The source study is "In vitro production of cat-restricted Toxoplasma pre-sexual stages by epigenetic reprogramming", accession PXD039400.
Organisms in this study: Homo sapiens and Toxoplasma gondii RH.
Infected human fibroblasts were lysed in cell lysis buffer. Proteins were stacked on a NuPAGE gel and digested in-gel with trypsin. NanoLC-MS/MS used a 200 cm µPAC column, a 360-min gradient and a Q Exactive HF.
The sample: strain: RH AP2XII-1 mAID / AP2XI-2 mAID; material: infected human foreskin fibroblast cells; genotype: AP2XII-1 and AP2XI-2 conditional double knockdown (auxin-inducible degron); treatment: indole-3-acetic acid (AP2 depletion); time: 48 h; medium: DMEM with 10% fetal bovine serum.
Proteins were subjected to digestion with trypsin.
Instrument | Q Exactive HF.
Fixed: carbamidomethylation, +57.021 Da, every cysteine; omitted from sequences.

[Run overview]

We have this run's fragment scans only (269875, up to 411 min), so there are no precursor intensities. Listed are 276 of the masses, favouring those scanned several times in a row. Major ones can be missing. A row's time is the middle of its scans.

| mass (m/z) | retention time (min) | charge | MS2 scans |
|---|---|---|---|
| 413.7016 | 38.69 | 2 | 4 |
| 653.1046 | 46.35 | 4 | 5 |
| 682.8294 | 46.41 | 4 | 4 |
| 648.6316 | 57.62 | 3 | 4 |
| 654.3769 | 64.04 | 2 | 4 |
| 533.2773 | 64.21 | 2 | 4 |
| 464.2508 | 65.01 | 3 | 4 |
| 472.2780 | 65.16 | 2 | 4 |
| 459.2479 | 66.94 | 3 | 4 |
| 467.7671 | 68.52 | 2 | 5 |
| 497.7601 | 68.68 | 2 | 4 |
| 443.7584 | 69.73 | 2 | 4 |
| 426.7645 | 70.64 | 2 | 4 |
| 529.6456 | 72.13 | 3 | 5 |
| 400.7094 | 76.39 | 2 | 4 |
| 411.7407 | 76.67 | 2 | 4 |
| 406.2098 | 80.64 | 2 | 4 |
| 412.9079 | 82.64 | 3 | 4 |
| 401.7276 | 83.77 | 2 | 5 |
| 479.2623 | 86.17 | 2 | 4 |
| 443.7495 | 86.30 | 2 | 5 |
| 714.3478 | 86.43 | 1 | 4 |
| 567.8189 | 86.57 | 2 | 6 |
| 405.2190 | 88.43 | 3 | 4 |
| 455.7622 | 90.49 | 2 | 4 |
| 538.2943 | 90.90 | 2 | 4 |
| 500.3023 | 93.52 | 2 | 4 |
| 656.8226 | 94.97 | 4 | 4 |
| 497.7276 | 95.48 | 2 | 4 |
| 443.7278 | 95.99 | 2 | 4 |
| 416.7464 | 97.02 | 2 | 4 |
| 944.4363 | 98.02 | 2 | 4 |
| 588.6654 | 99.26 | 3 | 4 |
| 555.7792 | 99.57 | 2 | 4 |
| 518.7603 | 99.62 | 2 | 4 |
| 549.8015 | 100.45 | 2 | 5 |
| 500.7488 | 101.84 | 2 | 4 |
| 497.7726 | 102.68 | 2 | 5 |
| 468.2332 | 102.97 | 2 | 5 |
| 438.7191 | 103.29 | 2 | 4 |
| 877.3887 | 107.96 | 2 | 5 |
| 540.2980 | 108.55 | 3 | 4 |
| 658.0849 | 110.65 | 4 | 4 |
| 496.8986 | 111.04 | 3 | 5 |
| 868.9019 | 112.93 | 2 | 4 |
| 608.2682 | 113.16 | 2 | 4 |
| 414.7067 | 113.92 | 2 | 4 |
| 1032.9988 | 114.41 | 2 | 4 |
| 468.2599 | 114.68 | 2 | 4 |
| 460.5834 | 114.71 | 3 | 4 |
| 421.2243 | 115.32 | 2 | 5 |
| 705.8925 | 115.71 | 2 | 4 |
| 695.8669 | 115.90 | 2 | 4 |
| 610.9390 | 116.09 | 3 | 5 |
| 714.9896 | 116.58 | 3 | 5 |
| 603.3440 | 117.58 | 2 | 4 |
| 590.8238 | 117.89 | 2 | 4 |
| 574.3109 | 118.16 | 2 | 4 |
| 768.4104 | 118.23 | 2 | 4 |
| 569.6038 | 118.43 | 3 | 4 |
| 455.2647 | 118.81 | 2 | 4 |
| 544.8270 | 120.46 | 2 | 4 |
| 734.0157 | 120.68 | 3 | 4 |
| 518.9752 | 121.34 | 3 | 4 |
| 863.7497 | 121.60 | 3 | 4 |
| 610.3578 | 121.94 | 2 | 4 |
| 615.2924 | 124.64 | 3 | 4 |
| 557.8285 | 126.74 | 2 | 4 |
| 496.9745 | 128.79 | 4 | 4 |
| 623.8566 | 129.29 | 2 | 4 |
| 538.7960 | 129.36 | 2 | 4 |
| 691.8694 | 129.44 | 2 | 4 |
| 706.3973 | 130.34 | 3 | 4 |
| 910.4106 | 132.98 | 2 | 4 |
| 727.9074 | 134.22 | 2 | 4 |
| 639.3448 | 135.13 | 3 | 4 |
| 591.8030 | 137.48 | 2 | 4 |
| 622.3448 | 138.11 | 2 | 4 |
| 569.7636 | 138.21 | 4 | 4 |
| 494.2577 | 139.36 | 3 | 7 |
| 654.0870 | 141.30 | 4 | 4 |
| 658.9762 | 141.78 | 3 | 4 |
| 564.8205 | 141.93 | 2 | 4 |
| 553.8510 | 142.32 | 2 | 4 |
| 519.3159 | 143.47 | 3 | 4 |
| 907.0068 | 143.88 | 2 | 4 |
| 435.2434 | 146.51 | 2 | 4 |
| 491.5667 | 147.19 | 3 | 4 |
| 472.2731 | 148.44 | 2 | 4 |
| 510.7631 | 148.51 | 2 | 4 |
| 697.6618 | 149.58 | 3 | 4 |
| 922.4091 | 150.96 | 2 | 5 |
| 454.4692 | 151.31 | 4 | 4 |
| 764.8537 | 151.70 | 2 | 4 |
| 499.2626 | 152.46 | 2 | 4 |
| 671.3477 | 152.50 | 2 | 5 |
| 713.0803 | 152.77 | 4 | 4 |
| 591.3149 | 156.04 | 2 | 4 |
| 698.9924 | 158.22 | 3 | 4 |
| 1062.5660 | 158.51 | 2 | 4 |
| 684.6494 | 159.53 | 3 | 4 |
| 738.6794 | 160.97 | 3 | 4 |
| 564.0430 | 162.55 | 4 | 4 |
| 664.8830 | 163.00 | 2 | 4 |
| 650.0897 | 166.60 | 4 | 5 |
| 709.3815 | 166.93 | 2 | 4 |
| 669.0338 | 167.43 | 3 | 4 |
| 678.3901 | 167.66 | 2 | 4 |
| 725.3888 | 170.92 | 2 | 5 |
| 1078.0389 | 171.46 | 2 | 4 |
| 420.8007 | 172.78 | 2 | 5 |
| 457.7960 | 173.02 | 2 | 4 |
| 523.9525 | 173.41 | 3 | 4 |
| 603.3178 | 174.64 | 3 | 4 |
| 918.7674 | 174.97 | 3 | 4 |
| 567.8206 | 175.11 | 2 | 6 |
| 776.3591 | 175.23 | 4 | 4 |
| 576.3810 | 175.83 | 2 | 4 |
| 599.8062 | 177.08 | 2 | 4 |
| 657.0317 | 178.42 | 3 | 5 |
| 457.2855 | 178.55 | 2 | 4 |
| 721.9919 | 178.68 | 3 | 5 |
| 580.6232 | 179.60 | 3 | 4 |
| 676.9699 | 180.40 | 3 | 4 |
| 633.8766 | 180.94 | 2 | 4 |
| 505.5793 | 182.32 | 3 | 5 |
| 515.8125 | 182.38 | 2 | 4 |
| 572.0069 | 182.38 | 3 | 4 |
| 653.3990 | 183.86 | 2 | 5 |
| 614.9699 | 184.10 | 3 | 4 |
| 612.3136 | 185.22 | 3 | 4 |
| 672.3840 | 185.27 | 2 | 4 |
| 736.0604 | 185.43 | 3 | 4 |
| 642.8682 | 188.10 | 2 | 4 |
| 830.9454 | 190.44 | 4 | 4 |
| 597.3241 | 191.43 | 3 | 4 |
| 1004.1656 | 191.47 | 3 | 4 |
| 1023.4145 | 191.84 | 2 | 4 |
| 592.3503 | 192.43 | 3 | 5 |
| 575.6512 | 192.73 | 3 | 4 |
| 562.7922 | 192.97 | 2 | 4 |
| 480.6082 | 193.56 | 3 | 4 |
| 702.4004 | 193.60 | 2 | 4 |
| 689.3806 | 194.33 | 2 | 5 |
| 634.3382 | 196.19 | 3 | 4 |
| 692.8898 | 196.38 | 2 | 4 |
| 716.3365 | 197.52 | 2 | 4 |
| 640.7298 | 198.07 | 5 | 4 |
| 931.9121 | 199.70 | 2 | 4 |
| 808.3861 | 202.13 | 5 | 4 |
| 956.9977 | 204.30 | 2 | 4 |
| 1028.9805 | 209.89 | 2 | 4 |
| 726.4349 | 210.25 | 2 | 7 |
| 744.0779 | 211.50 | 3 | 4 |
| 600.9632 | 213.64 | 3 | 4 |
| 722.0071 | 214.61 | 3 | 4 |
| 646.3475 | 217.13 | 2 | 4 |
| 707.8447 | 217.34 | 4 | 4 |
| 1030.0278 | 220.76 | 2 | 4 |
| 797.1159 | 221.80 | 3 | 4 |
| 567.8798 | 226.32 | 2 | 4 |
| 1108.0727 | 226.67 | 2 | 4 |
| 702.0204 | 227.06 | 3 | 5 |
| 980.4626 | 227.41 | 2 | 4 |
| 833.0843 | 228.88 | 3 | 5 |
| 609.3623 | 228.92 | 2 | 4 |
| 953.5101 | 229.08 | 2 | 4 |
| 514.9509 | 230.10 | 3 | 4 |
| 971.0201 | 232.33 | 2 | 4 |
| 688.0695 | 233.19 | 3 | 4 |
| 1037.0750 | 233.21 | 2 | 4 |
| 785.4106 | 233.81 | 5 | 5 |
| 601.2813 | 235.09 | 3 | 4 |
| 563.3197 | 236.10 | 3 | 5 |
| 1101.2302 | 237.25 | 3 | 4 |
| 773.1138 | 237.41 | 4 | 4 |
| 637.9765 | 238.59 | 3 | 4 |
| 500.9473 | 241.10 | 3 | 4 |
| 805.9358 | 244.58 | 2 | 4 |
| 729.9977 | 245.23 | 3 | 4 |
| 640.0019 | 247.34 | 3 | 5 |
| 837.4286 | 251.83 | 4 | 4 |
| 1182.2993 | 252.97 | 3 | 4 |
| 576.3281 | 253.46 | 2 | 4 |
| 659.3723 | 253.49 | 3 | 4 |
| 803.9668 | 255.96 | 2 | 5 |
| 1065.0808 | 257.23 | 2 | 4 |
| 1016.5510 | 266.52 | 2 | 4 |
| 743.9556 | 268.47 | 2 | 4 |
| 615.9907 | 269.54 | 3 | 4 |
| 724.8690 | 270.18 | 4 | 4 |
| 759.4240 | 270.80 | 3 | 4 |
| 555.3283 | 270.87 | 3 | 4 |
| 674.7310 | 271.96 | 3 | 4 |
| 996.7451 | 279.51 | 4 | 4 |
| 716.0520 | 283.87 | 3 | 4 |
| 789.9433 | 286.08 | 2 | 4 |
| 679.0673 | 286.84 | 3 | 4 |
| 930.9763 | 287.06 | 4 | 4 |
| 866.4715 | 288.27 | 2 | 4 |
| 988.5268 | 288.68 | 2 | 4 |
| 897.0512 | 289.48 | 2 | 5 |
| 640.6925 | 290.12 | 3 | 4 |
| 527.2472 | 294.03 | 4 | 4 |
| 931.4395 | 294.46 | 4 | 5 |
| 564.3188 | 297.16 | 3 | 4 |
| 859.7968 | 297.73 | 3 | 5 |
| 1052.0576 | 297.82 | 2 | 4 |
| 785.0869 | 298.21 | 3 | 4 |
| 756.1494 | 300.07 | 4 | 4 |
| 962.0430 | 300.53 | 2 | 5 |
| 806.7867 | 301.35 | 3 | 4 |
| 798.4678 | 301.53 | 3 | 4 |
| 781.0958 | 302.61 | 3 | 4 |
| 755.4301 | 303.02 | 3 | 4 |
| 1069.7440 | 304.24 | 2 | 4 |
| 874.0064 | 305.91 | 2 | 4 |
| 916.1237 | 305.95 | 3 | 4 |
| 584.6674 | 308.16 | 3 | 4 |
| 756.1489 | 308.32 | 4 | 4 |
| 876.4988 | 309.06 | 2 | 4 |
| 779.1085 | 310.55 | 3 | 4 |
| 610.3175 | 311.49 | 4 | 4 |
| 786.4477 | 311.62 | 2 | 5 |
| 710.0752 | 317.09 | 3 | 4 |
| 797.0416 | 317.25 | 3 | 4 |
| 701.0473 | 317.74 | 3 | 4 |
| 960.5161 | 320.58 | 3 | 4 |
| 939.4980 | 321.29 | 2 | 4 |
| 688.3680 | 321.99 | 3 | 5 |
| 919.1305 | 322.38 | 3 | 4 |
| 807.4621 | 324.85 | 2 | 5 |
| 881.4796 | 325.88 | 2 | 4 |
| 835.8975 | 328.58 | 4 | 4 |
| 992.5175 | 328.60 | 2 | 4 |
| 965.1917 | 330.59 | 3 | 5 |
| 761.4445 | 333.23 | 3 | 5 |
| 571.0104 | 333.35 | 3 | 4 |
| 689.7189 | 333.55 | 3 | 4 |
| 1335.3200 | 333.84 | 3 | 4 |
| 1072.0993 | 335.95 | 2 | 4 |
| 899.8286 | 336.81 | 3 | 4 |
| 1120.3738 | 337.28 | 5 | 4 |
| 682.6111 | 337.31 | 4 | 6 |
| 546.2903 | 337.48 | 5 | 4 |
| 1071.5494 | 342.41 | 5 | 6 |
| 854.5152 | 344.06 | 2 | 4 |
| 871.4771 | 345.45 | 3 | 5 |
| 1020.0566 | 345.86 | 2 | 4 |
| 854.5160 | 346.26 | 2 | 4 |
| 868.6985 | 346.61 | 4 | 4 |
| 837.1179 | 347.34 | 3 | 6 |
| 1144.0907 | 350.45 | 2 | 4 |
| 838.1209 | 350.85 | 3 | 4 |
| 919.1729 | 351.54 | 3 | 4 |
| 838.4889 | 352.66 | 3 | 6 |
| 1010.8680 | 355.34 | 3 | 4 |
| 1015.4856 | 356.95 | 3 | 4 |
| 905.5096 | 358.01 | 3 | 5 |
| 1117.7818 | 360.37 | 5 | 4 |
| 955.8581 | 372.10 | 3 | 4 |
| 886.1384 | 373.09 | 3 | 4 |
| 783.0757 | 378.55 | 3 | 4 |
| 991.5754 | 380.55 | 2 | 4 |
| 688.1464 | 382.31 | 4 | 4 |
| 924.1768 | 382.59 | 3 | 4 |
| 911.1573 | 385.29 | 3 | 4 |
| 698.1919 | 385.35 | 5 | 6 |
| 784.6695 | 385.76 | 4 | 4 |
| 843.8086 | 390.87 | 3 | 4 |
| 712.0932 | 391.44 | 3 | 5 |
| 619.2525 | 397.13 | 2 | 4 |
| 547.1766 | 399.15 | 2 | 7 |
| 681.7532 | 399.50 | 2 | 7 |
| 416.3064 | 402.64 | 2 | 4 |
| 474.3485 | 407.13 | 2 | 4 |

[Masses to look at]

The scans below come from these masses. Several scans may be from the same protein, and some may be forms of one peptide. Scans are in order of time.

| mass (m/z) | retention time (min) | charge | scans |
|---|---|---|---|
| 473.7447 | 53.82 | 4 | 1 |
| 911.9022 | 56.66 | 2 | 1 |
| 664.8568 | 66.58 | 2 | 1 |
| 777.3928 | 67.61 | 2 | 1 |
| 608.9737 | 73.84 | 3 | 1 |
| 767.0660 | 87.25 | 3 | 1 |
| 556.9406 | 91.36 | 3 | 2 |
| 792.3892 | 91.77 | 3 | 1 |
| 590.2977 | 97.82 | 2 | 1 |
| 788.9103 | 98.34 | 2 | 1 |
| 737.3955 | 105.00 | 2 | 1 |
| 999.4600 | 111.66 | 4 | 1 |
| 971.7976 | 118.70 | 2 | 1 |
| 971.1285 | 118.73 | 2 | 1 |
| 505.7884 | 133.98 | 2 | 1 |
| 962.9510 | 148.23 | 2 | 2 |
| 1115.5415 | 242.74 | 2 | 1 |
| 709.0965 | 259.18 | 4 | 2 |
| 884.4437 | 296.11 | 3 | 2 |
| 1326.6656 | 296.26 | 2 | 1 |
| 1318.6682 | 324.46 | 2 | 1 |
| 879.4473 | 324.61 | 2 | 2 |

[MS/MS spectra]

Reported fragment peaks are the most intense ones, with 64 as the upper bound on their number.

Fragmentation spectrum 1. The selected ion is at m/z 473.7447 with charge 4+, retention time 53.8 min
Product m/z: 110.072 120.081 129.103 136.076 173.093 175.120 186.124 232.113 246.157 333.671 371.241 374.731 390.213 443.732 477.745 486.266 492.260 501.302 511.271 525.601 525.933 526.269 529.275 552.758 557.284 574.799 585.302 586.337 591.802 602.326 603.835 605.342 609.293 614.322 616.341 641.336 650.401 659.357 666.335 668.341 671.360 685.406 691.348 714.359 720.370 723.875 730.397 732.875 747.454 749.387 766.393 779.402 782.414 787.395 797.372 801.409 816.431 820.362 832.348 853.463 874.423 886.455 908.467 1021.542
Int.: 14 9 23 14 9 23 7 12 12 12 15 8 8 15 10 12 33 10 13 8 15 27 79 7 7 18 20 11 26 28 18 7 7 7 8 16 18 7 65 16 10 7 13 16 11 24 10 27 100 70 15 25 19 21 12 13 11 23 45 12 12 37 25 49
Possible sequences:
1) AEVQEEGKLELHGPEAR	99%
Matched peaks:
* 175.12 = y(1)
* 246.16 = y(2)
* 529.28 = y(5)
* 666.34 = y(6)
* 333.67 = y(6)++
* 390.21 = y(7)++
* 908.47 = y(8)
* 1021.54 = y(9)
* 511.27 = y(9)++
* 603.84 = y(11)++
* 732.88 = y(13)++
* 557.28 = b(10)++
* 659.36 = y(12)-H2O++
* 723.88 = y(13)-H2O++
* 173.09 = a(2)
* 110.07 = immonium H

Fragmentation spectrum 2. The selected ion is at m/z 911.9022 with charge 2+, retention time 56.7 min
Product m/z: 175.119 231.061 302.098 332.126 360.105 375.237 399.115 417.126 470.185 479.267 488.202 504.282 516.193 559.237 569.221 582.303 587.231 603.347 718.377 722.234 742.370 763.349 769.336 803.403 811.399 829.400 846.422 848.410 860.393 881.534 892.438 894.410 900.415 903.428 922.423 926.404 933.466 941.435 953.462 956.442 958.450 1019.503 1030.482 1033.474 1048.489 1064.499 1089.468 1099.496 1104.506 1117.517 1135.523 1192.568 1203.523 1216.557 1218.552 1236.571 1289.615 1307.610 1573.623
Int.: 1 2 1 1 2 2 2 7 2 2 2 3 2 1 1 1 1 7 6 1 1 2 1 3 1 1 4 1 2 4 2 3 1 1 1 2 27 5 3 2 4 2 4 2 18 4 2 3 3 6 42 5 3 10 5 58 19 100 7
Possible sequences:
1) DDEGVATSDSQDVESLR	99%
Matched peaks:
* 175.12 = y(1)
* 375.24 = y(3)
* 504.28 = y(4)
* 603.35 = y(5)
* 718.38 = y(6)
* 933.47 = y(8)
* 1048.49 = y(9)
* 1135.52 = y(10)
* 1236.57 = y(11)
* 1307.61 = y(12)
* 231.06 = b(2)
* 360.11 = b(3)
* 417.13 = b(4)
* 516.19 = b(5)
* 587.23 = b(6)
* 829.40 = y(7)-NH3
* 1030.48 = y(9)-H2O
* 1117.52 = y(10)-H2O
* 1218.55 = y(11)-H2O
* 399.12 = b(4)-H2O
* 569.22 = b(6)-H2O
* 488.20 = a(5)
* 559.24 = a(6)
* 302.10 = int(DEG)

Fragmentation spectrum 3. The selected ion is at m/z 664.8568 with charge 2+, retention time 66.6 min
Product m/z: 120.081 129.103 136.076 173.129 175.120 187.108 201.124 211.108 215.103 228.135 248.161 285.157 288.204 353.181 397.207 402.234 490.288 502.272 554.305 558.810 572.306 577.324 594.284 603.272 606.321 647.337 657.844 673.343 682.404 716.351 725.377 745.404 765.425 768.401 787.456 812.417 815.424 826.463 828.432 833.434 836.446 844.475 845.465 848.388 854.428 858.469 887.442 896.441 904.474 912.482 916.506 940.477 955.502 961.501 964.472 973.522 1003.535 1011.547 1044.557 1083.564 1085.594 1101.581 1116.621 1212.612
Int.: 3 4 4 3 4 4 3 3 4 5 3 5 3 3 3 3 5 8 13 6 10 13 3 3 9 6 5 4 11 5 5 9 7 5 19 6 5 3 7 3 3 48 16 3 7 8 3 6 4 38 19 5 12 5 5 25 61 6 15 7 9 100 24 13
Possible sequences:
1) VQGAEGPLSLETK	99%
Matched peaks:
* 248.16 = y(2)
* 490.29 = y(4)
* 577.32 = y(5)
* 787.46 = y(7)
* 844.48 = y(8)
* 973.52 = y(9)
* 1044.56 = y(10)
* 1101.58 = y(11)
* 228.14 = b(2)
* 285.16 = b(3)
* 129.10 = y(1)-H2O
* 826.46 = y(8)-H2O
* 1083.56 = y(11)-H2O
* 1212.61 = y(12)-NH3
* 606.32 = y(12)-H2O++
* 211.11 = b(2)-NH3
* 173.13 = int(LS-CO)
* 201.12 = int(LS)
* 397.21 = int(EGPL)

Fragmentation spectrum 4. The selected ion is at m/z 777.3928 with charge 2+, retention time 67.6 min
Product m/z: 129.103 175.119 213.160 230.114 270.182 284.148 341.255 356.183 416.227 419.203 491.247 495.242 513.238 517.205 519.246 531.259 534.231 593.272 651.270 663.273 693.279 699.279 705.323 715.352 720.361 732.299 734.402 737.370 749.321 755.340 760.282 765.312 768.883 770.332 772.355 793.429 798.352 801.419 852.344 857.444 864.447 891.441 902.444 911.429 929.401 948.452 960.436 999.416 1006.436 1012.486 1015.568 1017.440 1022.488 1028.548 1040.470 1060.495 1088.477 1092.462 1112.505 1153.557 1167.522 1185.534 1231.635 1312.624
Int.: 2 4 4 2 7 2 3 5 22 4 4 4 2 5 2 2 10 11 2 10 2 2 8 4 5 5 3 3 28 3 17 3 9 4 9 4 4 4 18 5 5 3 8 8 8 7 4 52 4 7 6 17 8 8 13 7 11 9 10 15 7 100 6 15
Possible sequences:
1) VLGVPAGGMGPSN(+0.98)GPSR	98%
Matched peaks:
* 175.12 = y(1)
* 416.23 = y(4)
* 531.26 = y(5)
* 772.36 = y(8)
* 1017.44 = y(11)
* 1088.48 = y(12)
* 1185.53 = y(13)
* 593.27 = y(13)++
* 213.16 = b(2)
* 270.18 = b(3)
* 513.24 = y(5)-H2O
* 755.34 = y(8)-NH3
* 1167.52 = y(13)-H2O
* 768.88 = precursor-NH3++

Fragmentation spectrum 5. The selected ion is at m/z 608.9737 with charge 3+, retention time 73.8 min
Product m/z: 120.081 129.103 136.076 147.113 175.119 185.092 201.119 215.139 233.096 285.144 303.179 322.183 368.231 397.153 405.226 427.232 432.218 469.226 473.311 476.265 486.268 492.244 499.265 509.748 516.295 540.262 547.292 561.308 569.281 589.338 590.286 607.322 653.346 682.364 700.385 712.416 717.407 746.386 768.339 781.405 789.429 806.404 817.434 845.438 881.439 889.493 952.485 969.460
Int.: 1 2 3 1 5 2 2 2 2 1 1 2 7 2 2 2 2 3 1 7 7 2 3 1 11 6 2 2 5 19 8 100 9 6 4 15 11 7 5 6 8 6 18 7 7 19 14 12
Possible sequences:
1) RTEVPYAYYLHEQR	99%
Matched peaks:
* 175.12 = y(1)
* 303.18 = y(2)
* 432.22 = y(3)
* 569.28 = y(4)
* 285.14 = y(4)++
* 682.36 = y(5)
* 845.44 = y(6)
* 540.26 = y(8)++
* 486.27 = b(4)
* 746.39 = b(6)
* 136.08 = immonium Y

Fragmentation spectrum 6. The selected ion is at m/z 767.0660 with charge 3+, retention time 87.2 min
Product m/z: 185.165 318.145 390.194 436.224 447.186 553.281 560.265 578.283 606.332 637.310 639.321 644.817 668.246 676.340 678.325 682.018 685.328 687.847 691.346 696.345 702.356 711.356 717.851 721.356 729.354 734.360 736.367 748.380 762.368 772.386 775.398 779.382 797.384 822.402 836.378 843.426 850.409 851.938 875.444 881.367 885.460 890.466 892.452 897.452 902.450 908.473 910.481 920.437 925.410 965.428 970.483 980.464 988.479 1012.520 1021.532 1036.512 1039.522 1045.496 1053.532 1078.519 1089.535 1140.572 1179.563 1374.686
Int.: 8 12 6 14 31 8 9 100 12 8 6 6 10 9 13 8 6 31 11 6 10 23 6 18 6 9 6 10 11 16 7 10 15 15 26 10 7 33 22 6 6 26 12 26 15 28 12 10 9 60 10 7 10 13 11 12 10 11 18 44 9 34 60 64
Possible sequences:
1) GISPELGTGLPHSGVGSSIGPHSR	90%
Matched peaks:
* 553.28 = y(5)
* 897.45 = y(9)
* 1053.53 = y(11)
* 1140.57 = y(12)
* 639.32 = y(13)++
* 1374.69 = y(14)
* 687.85 = y(14)++
* 851.94 = y(18)++
* 908.47 = y(19)++
* 1021.53 = y(21)++
* 736.37 = y(7)-NH3
* 1036.51 = y(11)-NH3
* 843.43 = y(18)-NH3++
* 1012.52 = y(21)-H2O++
Looks chimeric with: IVPNKQNNTLTIEDDGIGMTK [z=3] - y(4) 436.22, y(7) 721.36, y(8) 836.38, y(9) 965.43

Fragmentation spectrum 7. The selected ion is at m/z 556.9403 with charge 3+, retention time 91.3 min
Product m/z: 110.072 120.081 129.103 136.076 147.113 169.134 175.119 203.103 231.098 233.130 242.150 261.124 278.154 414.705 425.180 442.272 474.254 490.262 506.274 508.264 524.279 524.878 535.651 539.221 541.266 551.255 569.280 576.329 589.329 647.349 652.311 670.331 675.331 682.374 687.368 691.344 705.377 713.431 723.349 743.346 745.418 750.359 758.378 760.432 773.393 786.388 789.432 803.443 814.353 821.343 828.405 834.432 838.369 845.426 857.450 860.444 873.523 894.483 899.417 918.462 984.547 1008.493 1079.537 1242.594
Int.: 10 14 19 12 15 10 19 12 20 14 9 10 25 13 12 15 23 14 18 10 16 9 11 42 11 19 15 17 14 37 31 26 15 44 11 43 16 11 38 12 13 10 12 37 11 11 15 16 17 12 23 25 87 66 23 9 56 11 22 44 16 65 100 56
Compared with scan 5, this peptide measures about 156.10 Da lighter. The peaks in common include scan 5's y(1), y(4), y(5) and y(6).
Possible sequences:
1) TEVPYAYYLHEQR	99%
Matched peaks:
* 175.12 = y(1)
* 569.28 = y(4)
* 682.37 = y(5)
* 845.43 = y(6)
* 1008.49 = y(7)
* 1079.54 = y(8)
* 1242.59 = y(9)
* 670.33 = y(10)++
* 231.10 = b(2)
* 828.41 = y(6)-NH3
* 414.71 = y(6)-NH3++
* 203.10 = a(2)
* 551.26 = precursor-NH3+++
* 110.07 = immonium H
* 136.08 = immonium Y

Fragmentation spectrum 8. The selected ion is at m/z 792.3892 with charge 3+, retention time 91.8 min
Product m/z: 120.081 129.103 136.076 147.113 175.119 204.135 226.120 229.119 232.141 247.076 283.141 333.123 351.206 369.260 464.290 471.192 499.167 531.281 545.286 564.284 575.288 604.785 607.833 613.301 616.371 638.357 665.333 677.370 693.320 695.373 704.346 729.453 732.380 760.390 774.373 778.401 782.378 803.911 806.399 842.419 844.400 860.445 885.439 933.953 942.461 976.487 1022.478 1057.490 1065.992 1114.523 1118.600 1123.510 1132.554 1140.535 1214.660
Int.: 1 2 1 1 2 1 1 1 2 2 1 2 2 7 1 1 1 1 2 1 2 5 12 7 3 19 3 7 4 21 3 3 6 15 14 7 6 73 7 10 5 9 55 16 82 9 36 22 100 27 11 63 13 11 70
Possible sequences:
1) GANAGNAHLLGSSPANTM(+15.99)SGSLFGK	90%
Matched peaks:
* 147.11 = y(1)
* 204.14 = y(2)
* 351.21 = y(3)
* 464.29 = y(4)
* 695.37 = y(7)
* 842.42 = y(8)
* 1057.49 = y(10)
* 613.30 = y(12)++
* 693.32 = b(8)
* 806.40 = b(9)
* 976.49 = b(11)
* 129.10 = y(1)-H2O
* 677.37 = y(7)-H2O
* 604.79 = y(12)-NH3++
* 1132.55 = b(13)-H2O
* 778.40 = a(9)
* 120.08 = immonium F

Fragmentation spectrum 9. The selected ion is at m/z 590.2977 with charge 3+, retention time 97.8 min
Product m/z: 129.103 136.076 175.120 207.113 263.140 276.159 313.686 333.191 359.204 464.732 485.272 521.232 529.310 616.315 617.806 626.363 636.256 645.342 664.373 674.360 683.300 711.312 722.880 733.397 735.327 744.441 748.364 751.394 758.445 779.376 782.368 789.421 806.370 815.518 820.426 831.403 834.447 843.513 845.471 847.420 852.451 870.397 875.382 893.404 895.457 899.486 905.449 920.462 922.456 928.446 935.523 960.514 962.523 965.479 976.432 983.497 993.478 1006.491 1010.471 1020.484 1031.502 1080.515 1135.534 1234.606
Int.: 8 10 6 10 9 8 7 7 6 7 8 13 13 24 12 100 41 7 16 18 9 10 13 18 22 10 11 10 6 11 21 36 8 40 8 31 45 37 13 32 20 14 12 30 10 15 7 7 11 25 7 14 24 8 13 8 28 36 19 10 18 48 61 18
Possible sequences:
1) SFSPLVEGESRPFGEK at M+3	99%
Matched peaks:
* 276.16 = y(2)
* 733.40 = y(6)
* 820.43 = y(7)
* 1006.49 = y(9)
* 1135.53 = y(10)
* 1234.61 = y(11)
* 617.81 = y(11)++
* 674.36 = y(12)++
* 722.88 = y(13)++
* 129.10 = y(1)-H2O
* 831.40 = y(15)-NH3++
* 928.45 = b(9)-H2O
* 207.11 = a(2)

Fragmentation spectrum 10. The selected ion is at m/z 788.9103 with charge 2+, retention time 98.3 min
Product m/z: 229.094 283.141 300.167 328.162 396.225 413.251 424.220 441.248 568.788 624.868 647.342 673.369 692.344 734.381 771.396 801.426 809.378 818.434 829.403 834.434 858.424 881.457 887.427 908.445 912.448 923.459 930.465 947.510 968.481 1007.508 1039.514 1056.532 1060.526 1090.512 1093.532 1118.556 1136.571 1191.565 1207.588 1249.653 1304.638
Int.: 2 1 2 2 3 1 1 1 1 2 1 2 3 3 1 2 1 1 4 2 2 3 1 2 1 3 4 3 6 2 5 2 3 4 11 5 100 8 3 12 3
Possible sequences:
1) GGNVLPASFSTVGSAGR	99%
Matched peaks:
* 647.34 = y(7)
* 734.38 = y(8)
* 881.46 = y(9)
* 968.48 = y(10)
* 1039.51 = y(11)
* 1136.57 = y(12)
* 568.79 = y(12)++
* 1249.65 = y(13)
* 229.09 = b(3)
* 328.16 = b(4)
* 441.25 = b(5)
* 930.47 = b(10)
* 1118.56 = y(12)-H2O
* 424.22 = b(5)-NH3
* 912.45 = b(10)-H2O
* 300.17 = a(4)
* 413.25 = a(5)

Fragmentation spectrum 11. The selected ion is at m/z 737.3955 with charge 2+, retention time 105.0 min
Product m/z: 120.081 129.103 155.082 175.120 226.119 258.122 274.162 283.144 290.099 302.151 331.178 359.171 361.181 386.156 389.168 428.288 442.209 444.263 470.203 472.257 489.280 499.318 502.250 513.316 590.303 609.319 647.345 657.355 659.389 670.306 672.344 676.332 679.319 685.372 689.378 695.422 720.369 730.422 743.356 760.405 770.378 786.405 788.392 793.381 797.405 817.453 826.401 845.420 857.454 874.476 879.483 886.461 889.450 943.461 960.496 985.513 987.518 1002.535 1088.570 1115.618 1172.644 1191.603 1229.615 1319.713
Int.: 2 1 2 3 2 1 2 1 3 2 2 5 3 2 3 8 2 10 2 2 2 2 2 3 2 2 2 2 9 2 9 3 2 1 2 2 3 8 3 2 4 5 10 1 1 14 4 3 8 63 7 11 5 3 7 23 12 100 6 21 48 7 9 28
Possible sequences:
1) GPFGIQGSAGLQSVR	99%
Matched peaks:
* 175.12 = y(1)
* 489.28 = y(4)
* 659.39 = y(6)
* 730.42 = y(7)
* 817.45 = y(8)
* 874.48 = y(9)
* 1002.54 = y(10)
* 1115.62 = y(11)
* 1172.64 = y(12)
* 1319.71 = y(13)
* 155.08 = b(2)
* 302.15 = b(3)
* 359.17 = b(4)
* 472.26 = b(5)
* 985.51 = b(11)
* 857.45 = y(9)-NH3
* 331.18 = a(4)
* 444.26 = a(5)
* 120.08 = immonium F

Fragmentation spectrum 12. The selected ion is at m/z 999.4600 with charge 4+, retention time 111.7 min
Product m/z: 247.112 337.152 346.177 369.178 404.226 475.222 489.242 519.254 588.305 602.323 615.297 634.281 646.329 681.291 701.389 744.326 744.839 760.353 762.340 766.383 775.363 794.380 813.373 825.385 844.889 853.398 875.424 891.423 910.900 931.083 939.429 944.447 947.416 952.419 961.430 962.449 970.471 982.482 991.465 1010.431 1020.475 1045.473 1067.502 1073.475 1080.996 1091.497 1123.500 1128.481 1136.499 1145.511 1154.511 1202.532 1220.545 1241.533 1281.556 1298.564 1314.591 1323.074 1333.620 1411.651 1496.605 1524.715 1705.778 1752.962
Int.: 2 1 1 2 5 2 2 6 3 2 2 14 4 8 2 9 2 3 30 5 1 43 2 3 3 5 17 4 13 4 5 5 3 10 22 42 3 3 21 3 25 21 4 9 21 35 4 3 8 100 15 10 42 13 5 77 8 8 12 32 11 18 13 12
Possible sequences:
1) REEHEIPEPTETQEDTPAAEPSSTLEESLQDDTQR	99%
Matched peaks:
* 404.23 = y(3)
* 519.25 = y(4)
* 634.28 = y(5)
* 762.34 = y(6)
* 875.42 = y(7)
* 962.45 = y(8)
* 1091.50 = y(9)
* 1220.55 = y(10)
* 1333.62 = y(11)
* 681.29 = b(5)
* 794.38 = b(6)
* 891.42 = b(7)
* 1020.48 = b(8)
* 1705.78 = b(14)
* 853.40 = b(14)++
* 910.90 = b(15)++
* 961.43 = b(16)++
* 1045.47 = b(18)++
* 1081.00 = b(19)++
* 1145.51 = b(20)++
* 825.39 = b(22)+++
* 744.33 = y(6)-H2O
* 944.45 = y(8)-H2O
* 1073.48 = y(9)-H2O
* 1202.53 = y(10)-H2O
* 844.89 = b(14)-NH3++
* 952.42 = b(16)-H2O++
* 1136.50 = b(20)-H2O++
* 1323.07 = b(24)-NH3++
* 766.38 = a(6)
* 369.18 = int(PAAE)
* 615.30 = int(PSSTLE)

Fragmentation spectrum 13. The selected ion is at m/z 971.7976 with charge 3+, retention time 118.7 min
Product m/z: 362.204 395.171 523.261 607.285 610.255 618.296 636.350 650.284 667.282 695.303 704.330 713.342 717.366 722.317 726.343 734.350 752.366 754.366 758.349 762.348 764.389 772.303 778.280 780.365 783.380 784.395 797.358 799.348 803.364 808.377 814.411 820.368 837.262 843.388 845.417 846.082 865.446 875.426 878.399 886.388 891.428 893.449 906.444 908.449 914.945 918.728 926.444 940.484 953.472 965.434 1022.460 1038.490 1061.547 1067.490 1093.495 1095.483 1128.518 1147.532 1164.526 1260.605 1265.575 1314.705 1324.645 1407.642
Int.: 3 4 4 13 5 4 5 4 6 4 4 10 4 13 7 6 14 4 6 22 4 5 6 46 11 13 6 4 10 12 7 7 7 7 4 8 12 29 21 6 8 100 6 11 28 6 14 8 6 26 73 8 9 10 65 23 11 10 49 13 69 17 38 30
Possible sequences:
1) EQHSGAGLIPATSGPGWTAAGSGVDNMSQK at M+2	99%
Matched peaks:
* 362.20 = y(3)
* 607.29 = y(5)
* 722.32 = y(6)
* 878.40 = y(8)
* 965.43 = y(9)
* 1022.46 = y(10)
* 1093.50 = y(11)
* 1164.53 = y(12)
* 1265.58 = y(13)
* 726.34 = y(14)++
* 803.36 = y(16)++
* 395.17 = b(3)
* 610.26 = b(6)
* 667.28 = b(7)
* 780.37 = b(8)
* 893.45 = b(9)
* 1061.55 = b(11)
* 762.35 = b(8)-H2O
* 875.43 = b(9)-H2O
* 752.37 = a(8)

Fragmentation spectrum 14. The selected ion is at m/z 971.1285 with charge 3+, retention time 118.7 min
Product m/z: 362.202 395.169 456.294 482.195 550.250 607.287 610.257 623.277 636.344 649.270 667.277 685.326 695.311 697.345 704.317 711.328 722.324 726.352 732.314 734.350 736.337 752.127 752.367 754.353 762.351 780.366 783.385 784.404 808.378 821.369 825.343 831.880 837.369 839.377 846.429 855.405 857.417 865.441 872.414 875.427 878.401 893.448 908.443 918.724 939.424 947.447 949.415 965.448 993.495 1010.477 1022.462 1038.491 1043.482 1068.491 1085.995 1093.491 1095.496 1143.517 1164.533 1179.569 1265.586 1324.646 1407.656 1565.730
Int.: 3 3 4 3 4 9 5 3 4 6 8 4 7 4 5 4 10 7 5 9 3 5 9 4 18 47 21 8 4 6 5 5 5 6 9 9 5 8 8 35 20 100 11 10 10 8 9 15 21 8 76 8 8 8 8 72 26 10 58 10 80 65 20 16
Possible sequences:
1) EQHSGAGLIPATSGPGWTAAGSGVDNMSQK	99%
Matched peaks:
* 362.20 = y(3)
* 607.29 = y(5)
* 722.32 = y(6)
* 821.37 = y(7)
* 878.40 = y(8)
* 965.45 = y(9)
* 1022.46 = y(10)
* 1093.49 = y(11)
* 1164.53 = y(12)
* 1265.59 = y(13)
* 831.88 = y(17)++
* 395.17 = b(3)
* 482.20 = b(4)
* 610.26 = b(6)
* 667.28 = b(7)
* 780.37 = b(8)
* 893.45 = b(9)
* 704.32 = y(6)-H2O
* 649.27 = b(7)-H2O
* 762.35 = b(8)-H2O
* 875.43 = b(9)-H2O
* 752.37 = a(8)

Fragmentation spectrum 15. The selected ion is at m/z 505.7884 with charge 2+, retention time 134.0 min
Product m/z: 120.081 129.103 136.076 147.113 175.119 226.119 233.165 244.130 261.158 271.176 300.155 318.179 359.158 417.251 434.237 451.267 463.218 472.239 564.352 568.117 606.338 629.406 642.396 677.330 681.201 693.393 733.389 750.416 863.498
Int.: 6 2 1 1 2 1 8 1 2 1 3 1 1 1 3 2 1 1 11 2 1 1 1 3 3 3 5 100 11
Possible sequences:
1) FIGELYLR	99%
Matched peaks:
* 175.12 = y(1)
* 451.27 = y(3)
* 564.35 = y(4)
* 693.39 = y(5)
* 750.42 = y(6)
* 863.50 = y(7)
* 261.16 = b(2)
* 318.18 = b(3)
* 271.18 = y(2)-NH3
* 434.24 = y(3)-NH3
* 733.39 = y(6)-NH3
* 233.17 = a(2)
* 300.16 = int(IGE)
* 463.22 = int(GELY)
* 120.08 = immonium F
* 136.08 = immonium Y

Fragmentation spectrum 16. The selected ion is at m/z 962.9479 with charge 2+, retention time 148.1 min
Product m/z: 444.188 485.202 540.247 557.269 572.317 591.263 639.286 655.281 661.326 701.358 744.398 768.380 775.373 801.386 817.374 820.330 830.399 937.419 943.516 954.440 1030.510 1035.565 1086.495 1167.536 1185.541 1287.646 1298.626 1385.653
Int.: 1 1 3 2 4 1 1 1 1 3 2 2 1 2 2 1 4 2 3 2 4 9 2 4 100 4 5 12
Possible sequences:
1) GSFTFSIPEEEEPNVSR	90%
Matched peaks:
* 572.32 = y(5)
* 701.36 = y(6)
* 830.40 = y(7)
* 1185.54 = y(10)
* 1298.63 = y(11)
* 1385.65 = y(12)
* 540.25 = b(5)
* 1167.54 = y(10)-H2O
* 954.44 = precursor-NH3++

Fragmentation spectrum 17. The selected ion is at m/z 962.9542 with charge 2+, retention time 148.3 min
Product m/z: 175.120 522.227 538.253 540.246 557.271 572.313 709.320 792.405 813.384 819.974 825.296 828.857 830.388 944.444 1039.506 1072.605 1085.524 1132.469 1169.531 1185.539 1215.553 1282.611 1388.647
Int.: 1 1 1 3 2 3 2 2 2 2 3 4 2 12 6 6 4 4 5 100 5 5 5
Same precursor as scan 16 and at about the same time. Shared peaks include scan 16's b(5), y(5), y(7) and y(10).
Possible sequences:
1) GSFTFSIPEEEEPNVSR	90%
Matched peaks:
* 175.12 = y(1)
* 572.31 = y(5)
* 830.39 = y(7)
* 1185.54 = y(10)
* 540.25 = b(5)
* 813.38 = y(7)-NH3
* 522.23 = b(5)-H2O

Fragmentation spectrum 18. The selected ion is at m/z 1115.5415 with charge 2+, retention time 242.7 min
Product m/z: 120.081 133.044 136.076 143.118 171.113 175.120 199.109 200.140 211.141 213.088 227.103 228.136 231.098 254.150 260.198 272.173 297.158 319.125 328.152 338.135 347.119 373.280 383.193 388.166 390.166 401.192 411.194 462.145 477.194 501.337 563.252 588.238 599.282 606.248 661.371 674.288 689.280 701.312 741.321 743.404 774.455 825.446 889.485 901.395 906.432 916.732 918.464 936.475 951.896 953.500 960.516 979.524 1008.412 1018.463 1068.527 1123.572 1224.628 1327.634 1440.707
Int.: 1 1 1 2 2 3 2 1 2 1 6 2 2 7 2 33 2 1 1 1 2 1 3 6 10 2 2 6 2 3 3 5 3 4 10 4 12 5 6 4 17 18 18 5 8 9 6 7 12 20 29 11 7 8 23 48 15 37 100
Possible sequences:
1) AVTEPEYSETYADLCQLLK	99%
Matched peaks:
* 260.20 = y(2)
* 373.28 = y(3)
* 501.34 = y(4)
* 661.37 = y(5)
* 774.46 = y(6)
* 889.49 = y(7)
* 960.52 = y(8)
* 1123.57 = y(9)
* 1224.63 = y(10)
* 1440.71 = y(12)
* 171.11 = b(2)
* 906.43 = y(15)-H2O++
* 254.15 = b(3)-H2O
* 383.19 = b(4)-H2O
* 143.12 = a(2)
* 199.11 = int(EP-CO)
* 213.09 = int(TE-H2O)
* 227.10 = int(EP)
* 231.10 = int(TE)
* 328.15 = int(TEP)
* 390.17 = int(PEY)
* 133.04 = immonium C(cam)
* 136.08 = immonium Y
Looks chimeric with: NLCWDVLCVDQPLVEDPR [z=2] - y(1) 175.12, b(2) 228.14, y(2) 272.17, b(3) 388.17, y(7) 825.45, y(8) 953.50, y(9) 1068.53, y(11) 1327.63

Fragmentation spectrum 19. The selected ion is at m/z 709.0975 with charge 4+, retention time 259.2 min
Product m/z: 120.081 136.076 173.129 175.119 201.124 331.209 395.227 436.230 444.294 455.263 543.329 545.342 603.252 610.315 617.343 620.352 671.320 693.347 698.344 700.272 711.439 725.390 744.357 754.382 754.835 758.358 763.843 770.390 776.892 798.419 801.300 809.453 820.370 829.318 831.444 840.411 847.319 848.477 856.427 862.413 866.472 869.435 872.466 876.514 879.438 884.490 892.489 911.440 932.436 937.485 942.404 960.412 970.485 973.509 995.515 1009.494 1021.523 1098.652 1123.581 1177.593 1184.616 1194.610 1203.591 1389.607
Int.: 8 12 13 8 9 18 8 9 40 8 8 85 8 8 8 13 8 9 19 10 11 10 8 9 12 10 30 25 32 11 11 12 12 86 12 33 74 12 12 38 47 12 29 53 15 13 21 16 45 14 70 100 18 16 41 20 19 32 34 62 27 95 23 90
Possible sequences:
1) EDAMRDELMGGAIHLAQEGTYTIVGR	99%
Matched peaks:
* 175.12 = y(1)
* 331.21 = y(3)
* 444.29 = y(4)
* 545.34 = y(5)
* 809.45 = y(7)
* 866.47 = y(8)
* 995.52 = y(9)
* 1123.58 = y(10)
* 1194.61 = y(11)
* 937.49 = y(18)++
* 603.25 = b(5)
* 847.32 = b(7)
* 960.41 = b(8)
* 1389.61 = b(13)
* 763.84 = b(14)++
* 1177.59 = y(11)-NH3
* 700.27 = b(6)-H2O
* 829.32 = b(7)-H2O
* 942.40 = b(8)-H2O
* 754.84 = b(14)-H2O++
* 136.08 = immonium Y

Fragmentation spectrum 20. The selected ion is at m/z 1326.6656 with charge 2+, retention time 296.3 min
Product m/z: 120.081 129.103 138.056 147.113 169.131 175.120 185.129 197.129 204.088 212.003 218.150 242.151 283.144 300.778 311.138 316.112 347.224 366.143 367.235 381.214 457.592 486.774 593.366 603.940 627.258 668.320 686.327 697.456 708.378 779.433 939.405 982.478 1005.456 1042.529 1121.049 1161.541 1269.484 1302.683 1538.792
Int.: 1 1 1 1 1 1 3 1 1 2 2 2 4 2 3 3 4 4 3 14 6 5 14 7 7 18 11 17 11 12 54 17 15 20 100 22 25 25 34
Possible sequences:
1) IAVEGESLENAEELQM(+15.99)LADLVYAK at M+1	90%
Matched peaks:
* 147.11 = y(1)
* 218.15 = y(2)
* 381.21 = y(3)
* 593.37 = y(5)
* 779.43 = y(7)
* 1538.79 = y(13)
* 185.13 = b(2)
* 686.33 = b(7)
* 129.10 = y(1)-H2O
* 668.32 = b(7)-H2O
* 316.11 = int(EGE)

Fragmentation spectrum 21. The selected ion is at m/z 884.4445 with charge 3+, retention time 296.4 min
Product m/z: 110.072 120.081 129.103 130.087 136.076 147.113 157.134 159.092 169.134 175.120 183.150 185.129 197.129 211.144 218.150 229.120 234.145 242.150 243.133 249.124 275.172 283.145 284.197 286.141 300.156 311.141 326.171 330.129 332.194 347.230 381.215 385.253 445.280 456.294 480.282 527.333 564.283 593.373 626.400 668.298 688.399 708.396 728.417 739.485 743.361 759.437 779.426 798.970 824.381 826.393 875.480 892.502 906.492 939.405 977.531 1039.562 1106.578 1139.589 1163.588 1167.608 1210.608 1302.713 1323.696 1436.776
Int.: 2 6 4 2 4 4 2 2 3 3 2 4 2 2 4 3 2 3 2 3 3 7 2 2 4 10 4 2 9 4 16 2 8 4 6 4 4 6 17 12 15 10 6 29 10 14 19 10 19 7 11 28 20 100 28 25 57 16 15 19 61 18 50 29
Possible sequences:
1) IAVEGESLENAEELQM(+15.99)LADLVYAK	99%
Matched peaks:
* 147.11 = y(1)
* 218.15 = y(2)
* 381.22 = y(3)
* 480.28 = y(4)
* 593.37 = y(5)
* 708.40 = y(6)
* 779.43 = y(7)
* 892.50 = y(8)
* 1039.56 = y(9)
* 1167.61 = y(10)
* 185.13 = b(2)
* 284.20 = b(3)
* 129.10 = y(1)-H2O
* 130.09 = y(1)-NH3
* 875.48 = y(8)-NH3
* 157.13 = a(2)
* 286.14 = int(VEG)
* 300.16 = int(AVE)
* 330.13 = int(AEE)
* 136.08 = immonium Y

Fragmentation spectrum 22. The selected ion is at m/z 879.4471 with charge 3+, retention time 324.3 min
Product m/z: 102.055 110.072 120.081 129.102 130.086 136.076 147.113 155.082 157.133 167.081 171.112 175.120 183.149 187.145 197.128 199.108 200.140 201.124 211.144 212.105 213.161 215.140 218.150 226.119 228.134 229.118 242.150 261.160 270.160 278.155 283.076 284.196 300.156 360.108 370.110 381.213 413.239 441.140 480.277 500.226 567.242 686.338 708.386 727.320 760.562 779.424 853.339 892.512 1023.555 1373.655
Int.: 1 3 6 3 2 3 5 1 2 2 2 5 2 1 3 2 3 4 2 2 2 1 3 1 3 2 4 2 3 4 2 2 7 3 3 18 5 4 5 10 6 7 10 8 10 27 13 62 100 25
Possible sequences:
1) IAVEGESLENAEELQMLADLVYAK at M+1	85%
2) something else	15%
Matched peaks:
* 147.11 = y(1)
* 218.15 = y(2)
* 381.21 = y(3)
* 480.28 = y(4)
* 708.39 = y(6)
* 779.42 = y(7)
* 892.51 = y(8)
* 1023.56 = y(9)
* 284.20 = b(3)
* 413.24 = b(4)
* 686.34 = b(7)
* 129.10 = y(1)-H2O
* 130.09 = y(1)-NH3
* 200.14 = y(2)-H2O
* 201.12 = y(2)-NH3
* 157.13 = a(2)
* 171.11 = int(AV)
* 213.16 = int(LV)
* 229.12 = int(VE)
* 242.15 = int(LQ)
* 300.16 = int(AVE)
* 102.06 = immonium E
* 136.08 = immonium Y

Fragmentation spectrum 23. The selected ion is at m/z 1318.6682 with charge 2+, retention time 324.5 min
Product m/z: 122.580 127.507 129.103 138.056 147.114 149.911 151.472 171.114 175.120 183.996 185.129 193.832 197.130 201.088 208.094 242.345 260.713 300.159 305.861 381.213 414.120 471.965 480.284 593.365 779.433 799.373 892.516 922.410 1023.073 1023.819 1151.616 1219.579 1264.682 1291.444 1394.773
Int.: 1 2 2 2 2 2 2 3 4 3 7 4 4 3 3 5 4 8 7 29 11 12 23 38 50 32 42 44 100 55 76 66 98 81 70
Possible sequences:
1) IAVEGESLENAEELQMLADLVYAK at M+1	85%
2) something else	15%
Matched peaks:
* 147.11 = y(1)
* 381.21 = y(3)
* 480.28 = y(4)
* 593.37 = y(5)
* 779.43 = y(7)
* 892.52 = y(8)
* 1151.62 = y(10)
* 185.13 = b(2)
* 129.10 = y(1)-H2O
* 171.11 = int(AV)
* 201.09 = int(AE)
* 300.16 = int(AVE)

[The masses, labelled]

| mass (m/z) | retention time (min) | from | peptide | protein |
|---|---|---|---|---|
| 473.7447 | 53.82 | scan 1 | AEVQEEGKLELHGPEAR | MIF4G domain-containing protein (A0A7J6KE75) |
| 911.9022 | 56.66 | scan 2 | DDEGVATSDSQDVESLR | MIF4G domain-containing protein (A0A7J6KE75) |
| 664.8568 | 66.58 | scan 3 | VQGAEGPLSLETK | MIF4G domain-containing protein (A0A7J6KE75) |
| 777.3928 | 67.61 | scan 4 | VLGVPAGGMGPSN(+0.98)GPSR | MIF4G domain-containing protein (A0A7J6KE75) |
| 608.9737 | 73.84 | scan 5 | RTEVPYAYYLHEQR | MIF4G domain-containing protein (A0A7J6KE75) |
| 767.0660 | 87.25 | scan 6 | GISPELGTGLPHSGVGSSIGPHSR | MIF4G domain-containing protein (A0A7J6KE75) |
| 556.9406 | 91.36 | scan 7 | TEVPYAYYLHEQR | MIF4G domain-containing protein (A0A7J6KE75) |
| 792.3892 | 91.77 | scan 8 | GANAGNAHLLGSSPANTM(+15.99)SGSLFGK | MIF4G domain-containing protein (A0A7J6KE75) |
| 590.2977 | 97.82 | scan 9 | SFSPLVEGESRPFGEK at M+3 | MIF4G domain-containing protein (A0A7J6KE75) |
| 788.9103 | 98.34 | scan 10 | GGNVLPASFSTVGSAGR | MIF4G domain-containing protein (A0A7J6KE75) |
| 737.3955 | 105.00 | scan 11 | GPFGIQGSAGLQSVR | MIF4G domain-containing protein (A0A7J6KE75) |
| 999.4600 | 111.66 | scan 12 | REEHEIPEPTETQEDTPAAEPSSTLEESLQDDTQR | MIF4G domain-containing protein (A0A7J6KE75) |
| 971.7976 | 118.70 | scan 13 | EQHSGAGLIPATSGPGWTAAGSGVDNMSQK at M+2 | MIF4G domain-containing protein (A0A7J6KE75) |
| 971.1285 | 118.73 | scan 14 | EQHSGAGLIPATSGPGWTAAGSGVDNMSQK | MIF4G domain-containing protein (A0A7J6KE75) |
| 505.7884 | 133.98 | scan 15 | FIGELYLR | MIF4G domain-containing protein (A0A7J6KE75) |
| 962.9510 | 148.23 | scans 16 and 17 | GSFTFSIPEEEEPNVSR | MIF4G domain-containing protein (A0A7J6KE75) |
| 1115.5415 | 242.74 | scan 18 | AVTEPEYSETYADLCQLLK | MIF4G domain-containing protein (A0A7J6KE75) |
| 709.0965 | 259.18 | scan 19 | EDAMRDELMGGAIHLAQEGTYTIVGR | MIF4G domain-containing protein (A0A7J6KE75) |
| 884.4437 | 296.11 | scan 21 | IAVEGESLENAEELQM(+15.99)LADLVYAK | MIF4G domain-containing protein (A0A7J6KE75) |
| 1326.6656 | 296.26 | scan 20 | IAVEGESLENAEELQM(+15.99)LADLVYAK at M+1 | MIF4G domain-containing protein (A0A7J6KE75) |
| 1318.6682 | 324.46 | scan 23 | IAVEGESLENAEELQMLADLVYAK at M+1 | MIF4G domain-containing protein (A0A7J6KE75) |
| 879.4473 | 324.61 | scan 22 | IAVEGESLENAEELQMLADLVYAK at M+1 | MIF4G domain-containing protein (A0A7J6KE75) |

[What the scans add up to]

- Scans 1, 2, 3, 4, 5, 6, 7, 8, 9, 10, 11, 12, 13, 14, 15, 16, 17, 18, 19, 20, 21, 22 and 23: 18 peptides of MIF4G domain-containing protein (TGRH88_003350, A0A7J6KE75, Toxoplasma gondii). These scans cover residues 309-325, 769-784, 1008-1037, 1050-1066, 1153-1169, 1344-1356, 2058-2081, 2139-2153, 2607-2641, 2768-2801, 2958-2982, 3148-3190, 3261-3268 and 3376-3415 of its 3822 residues.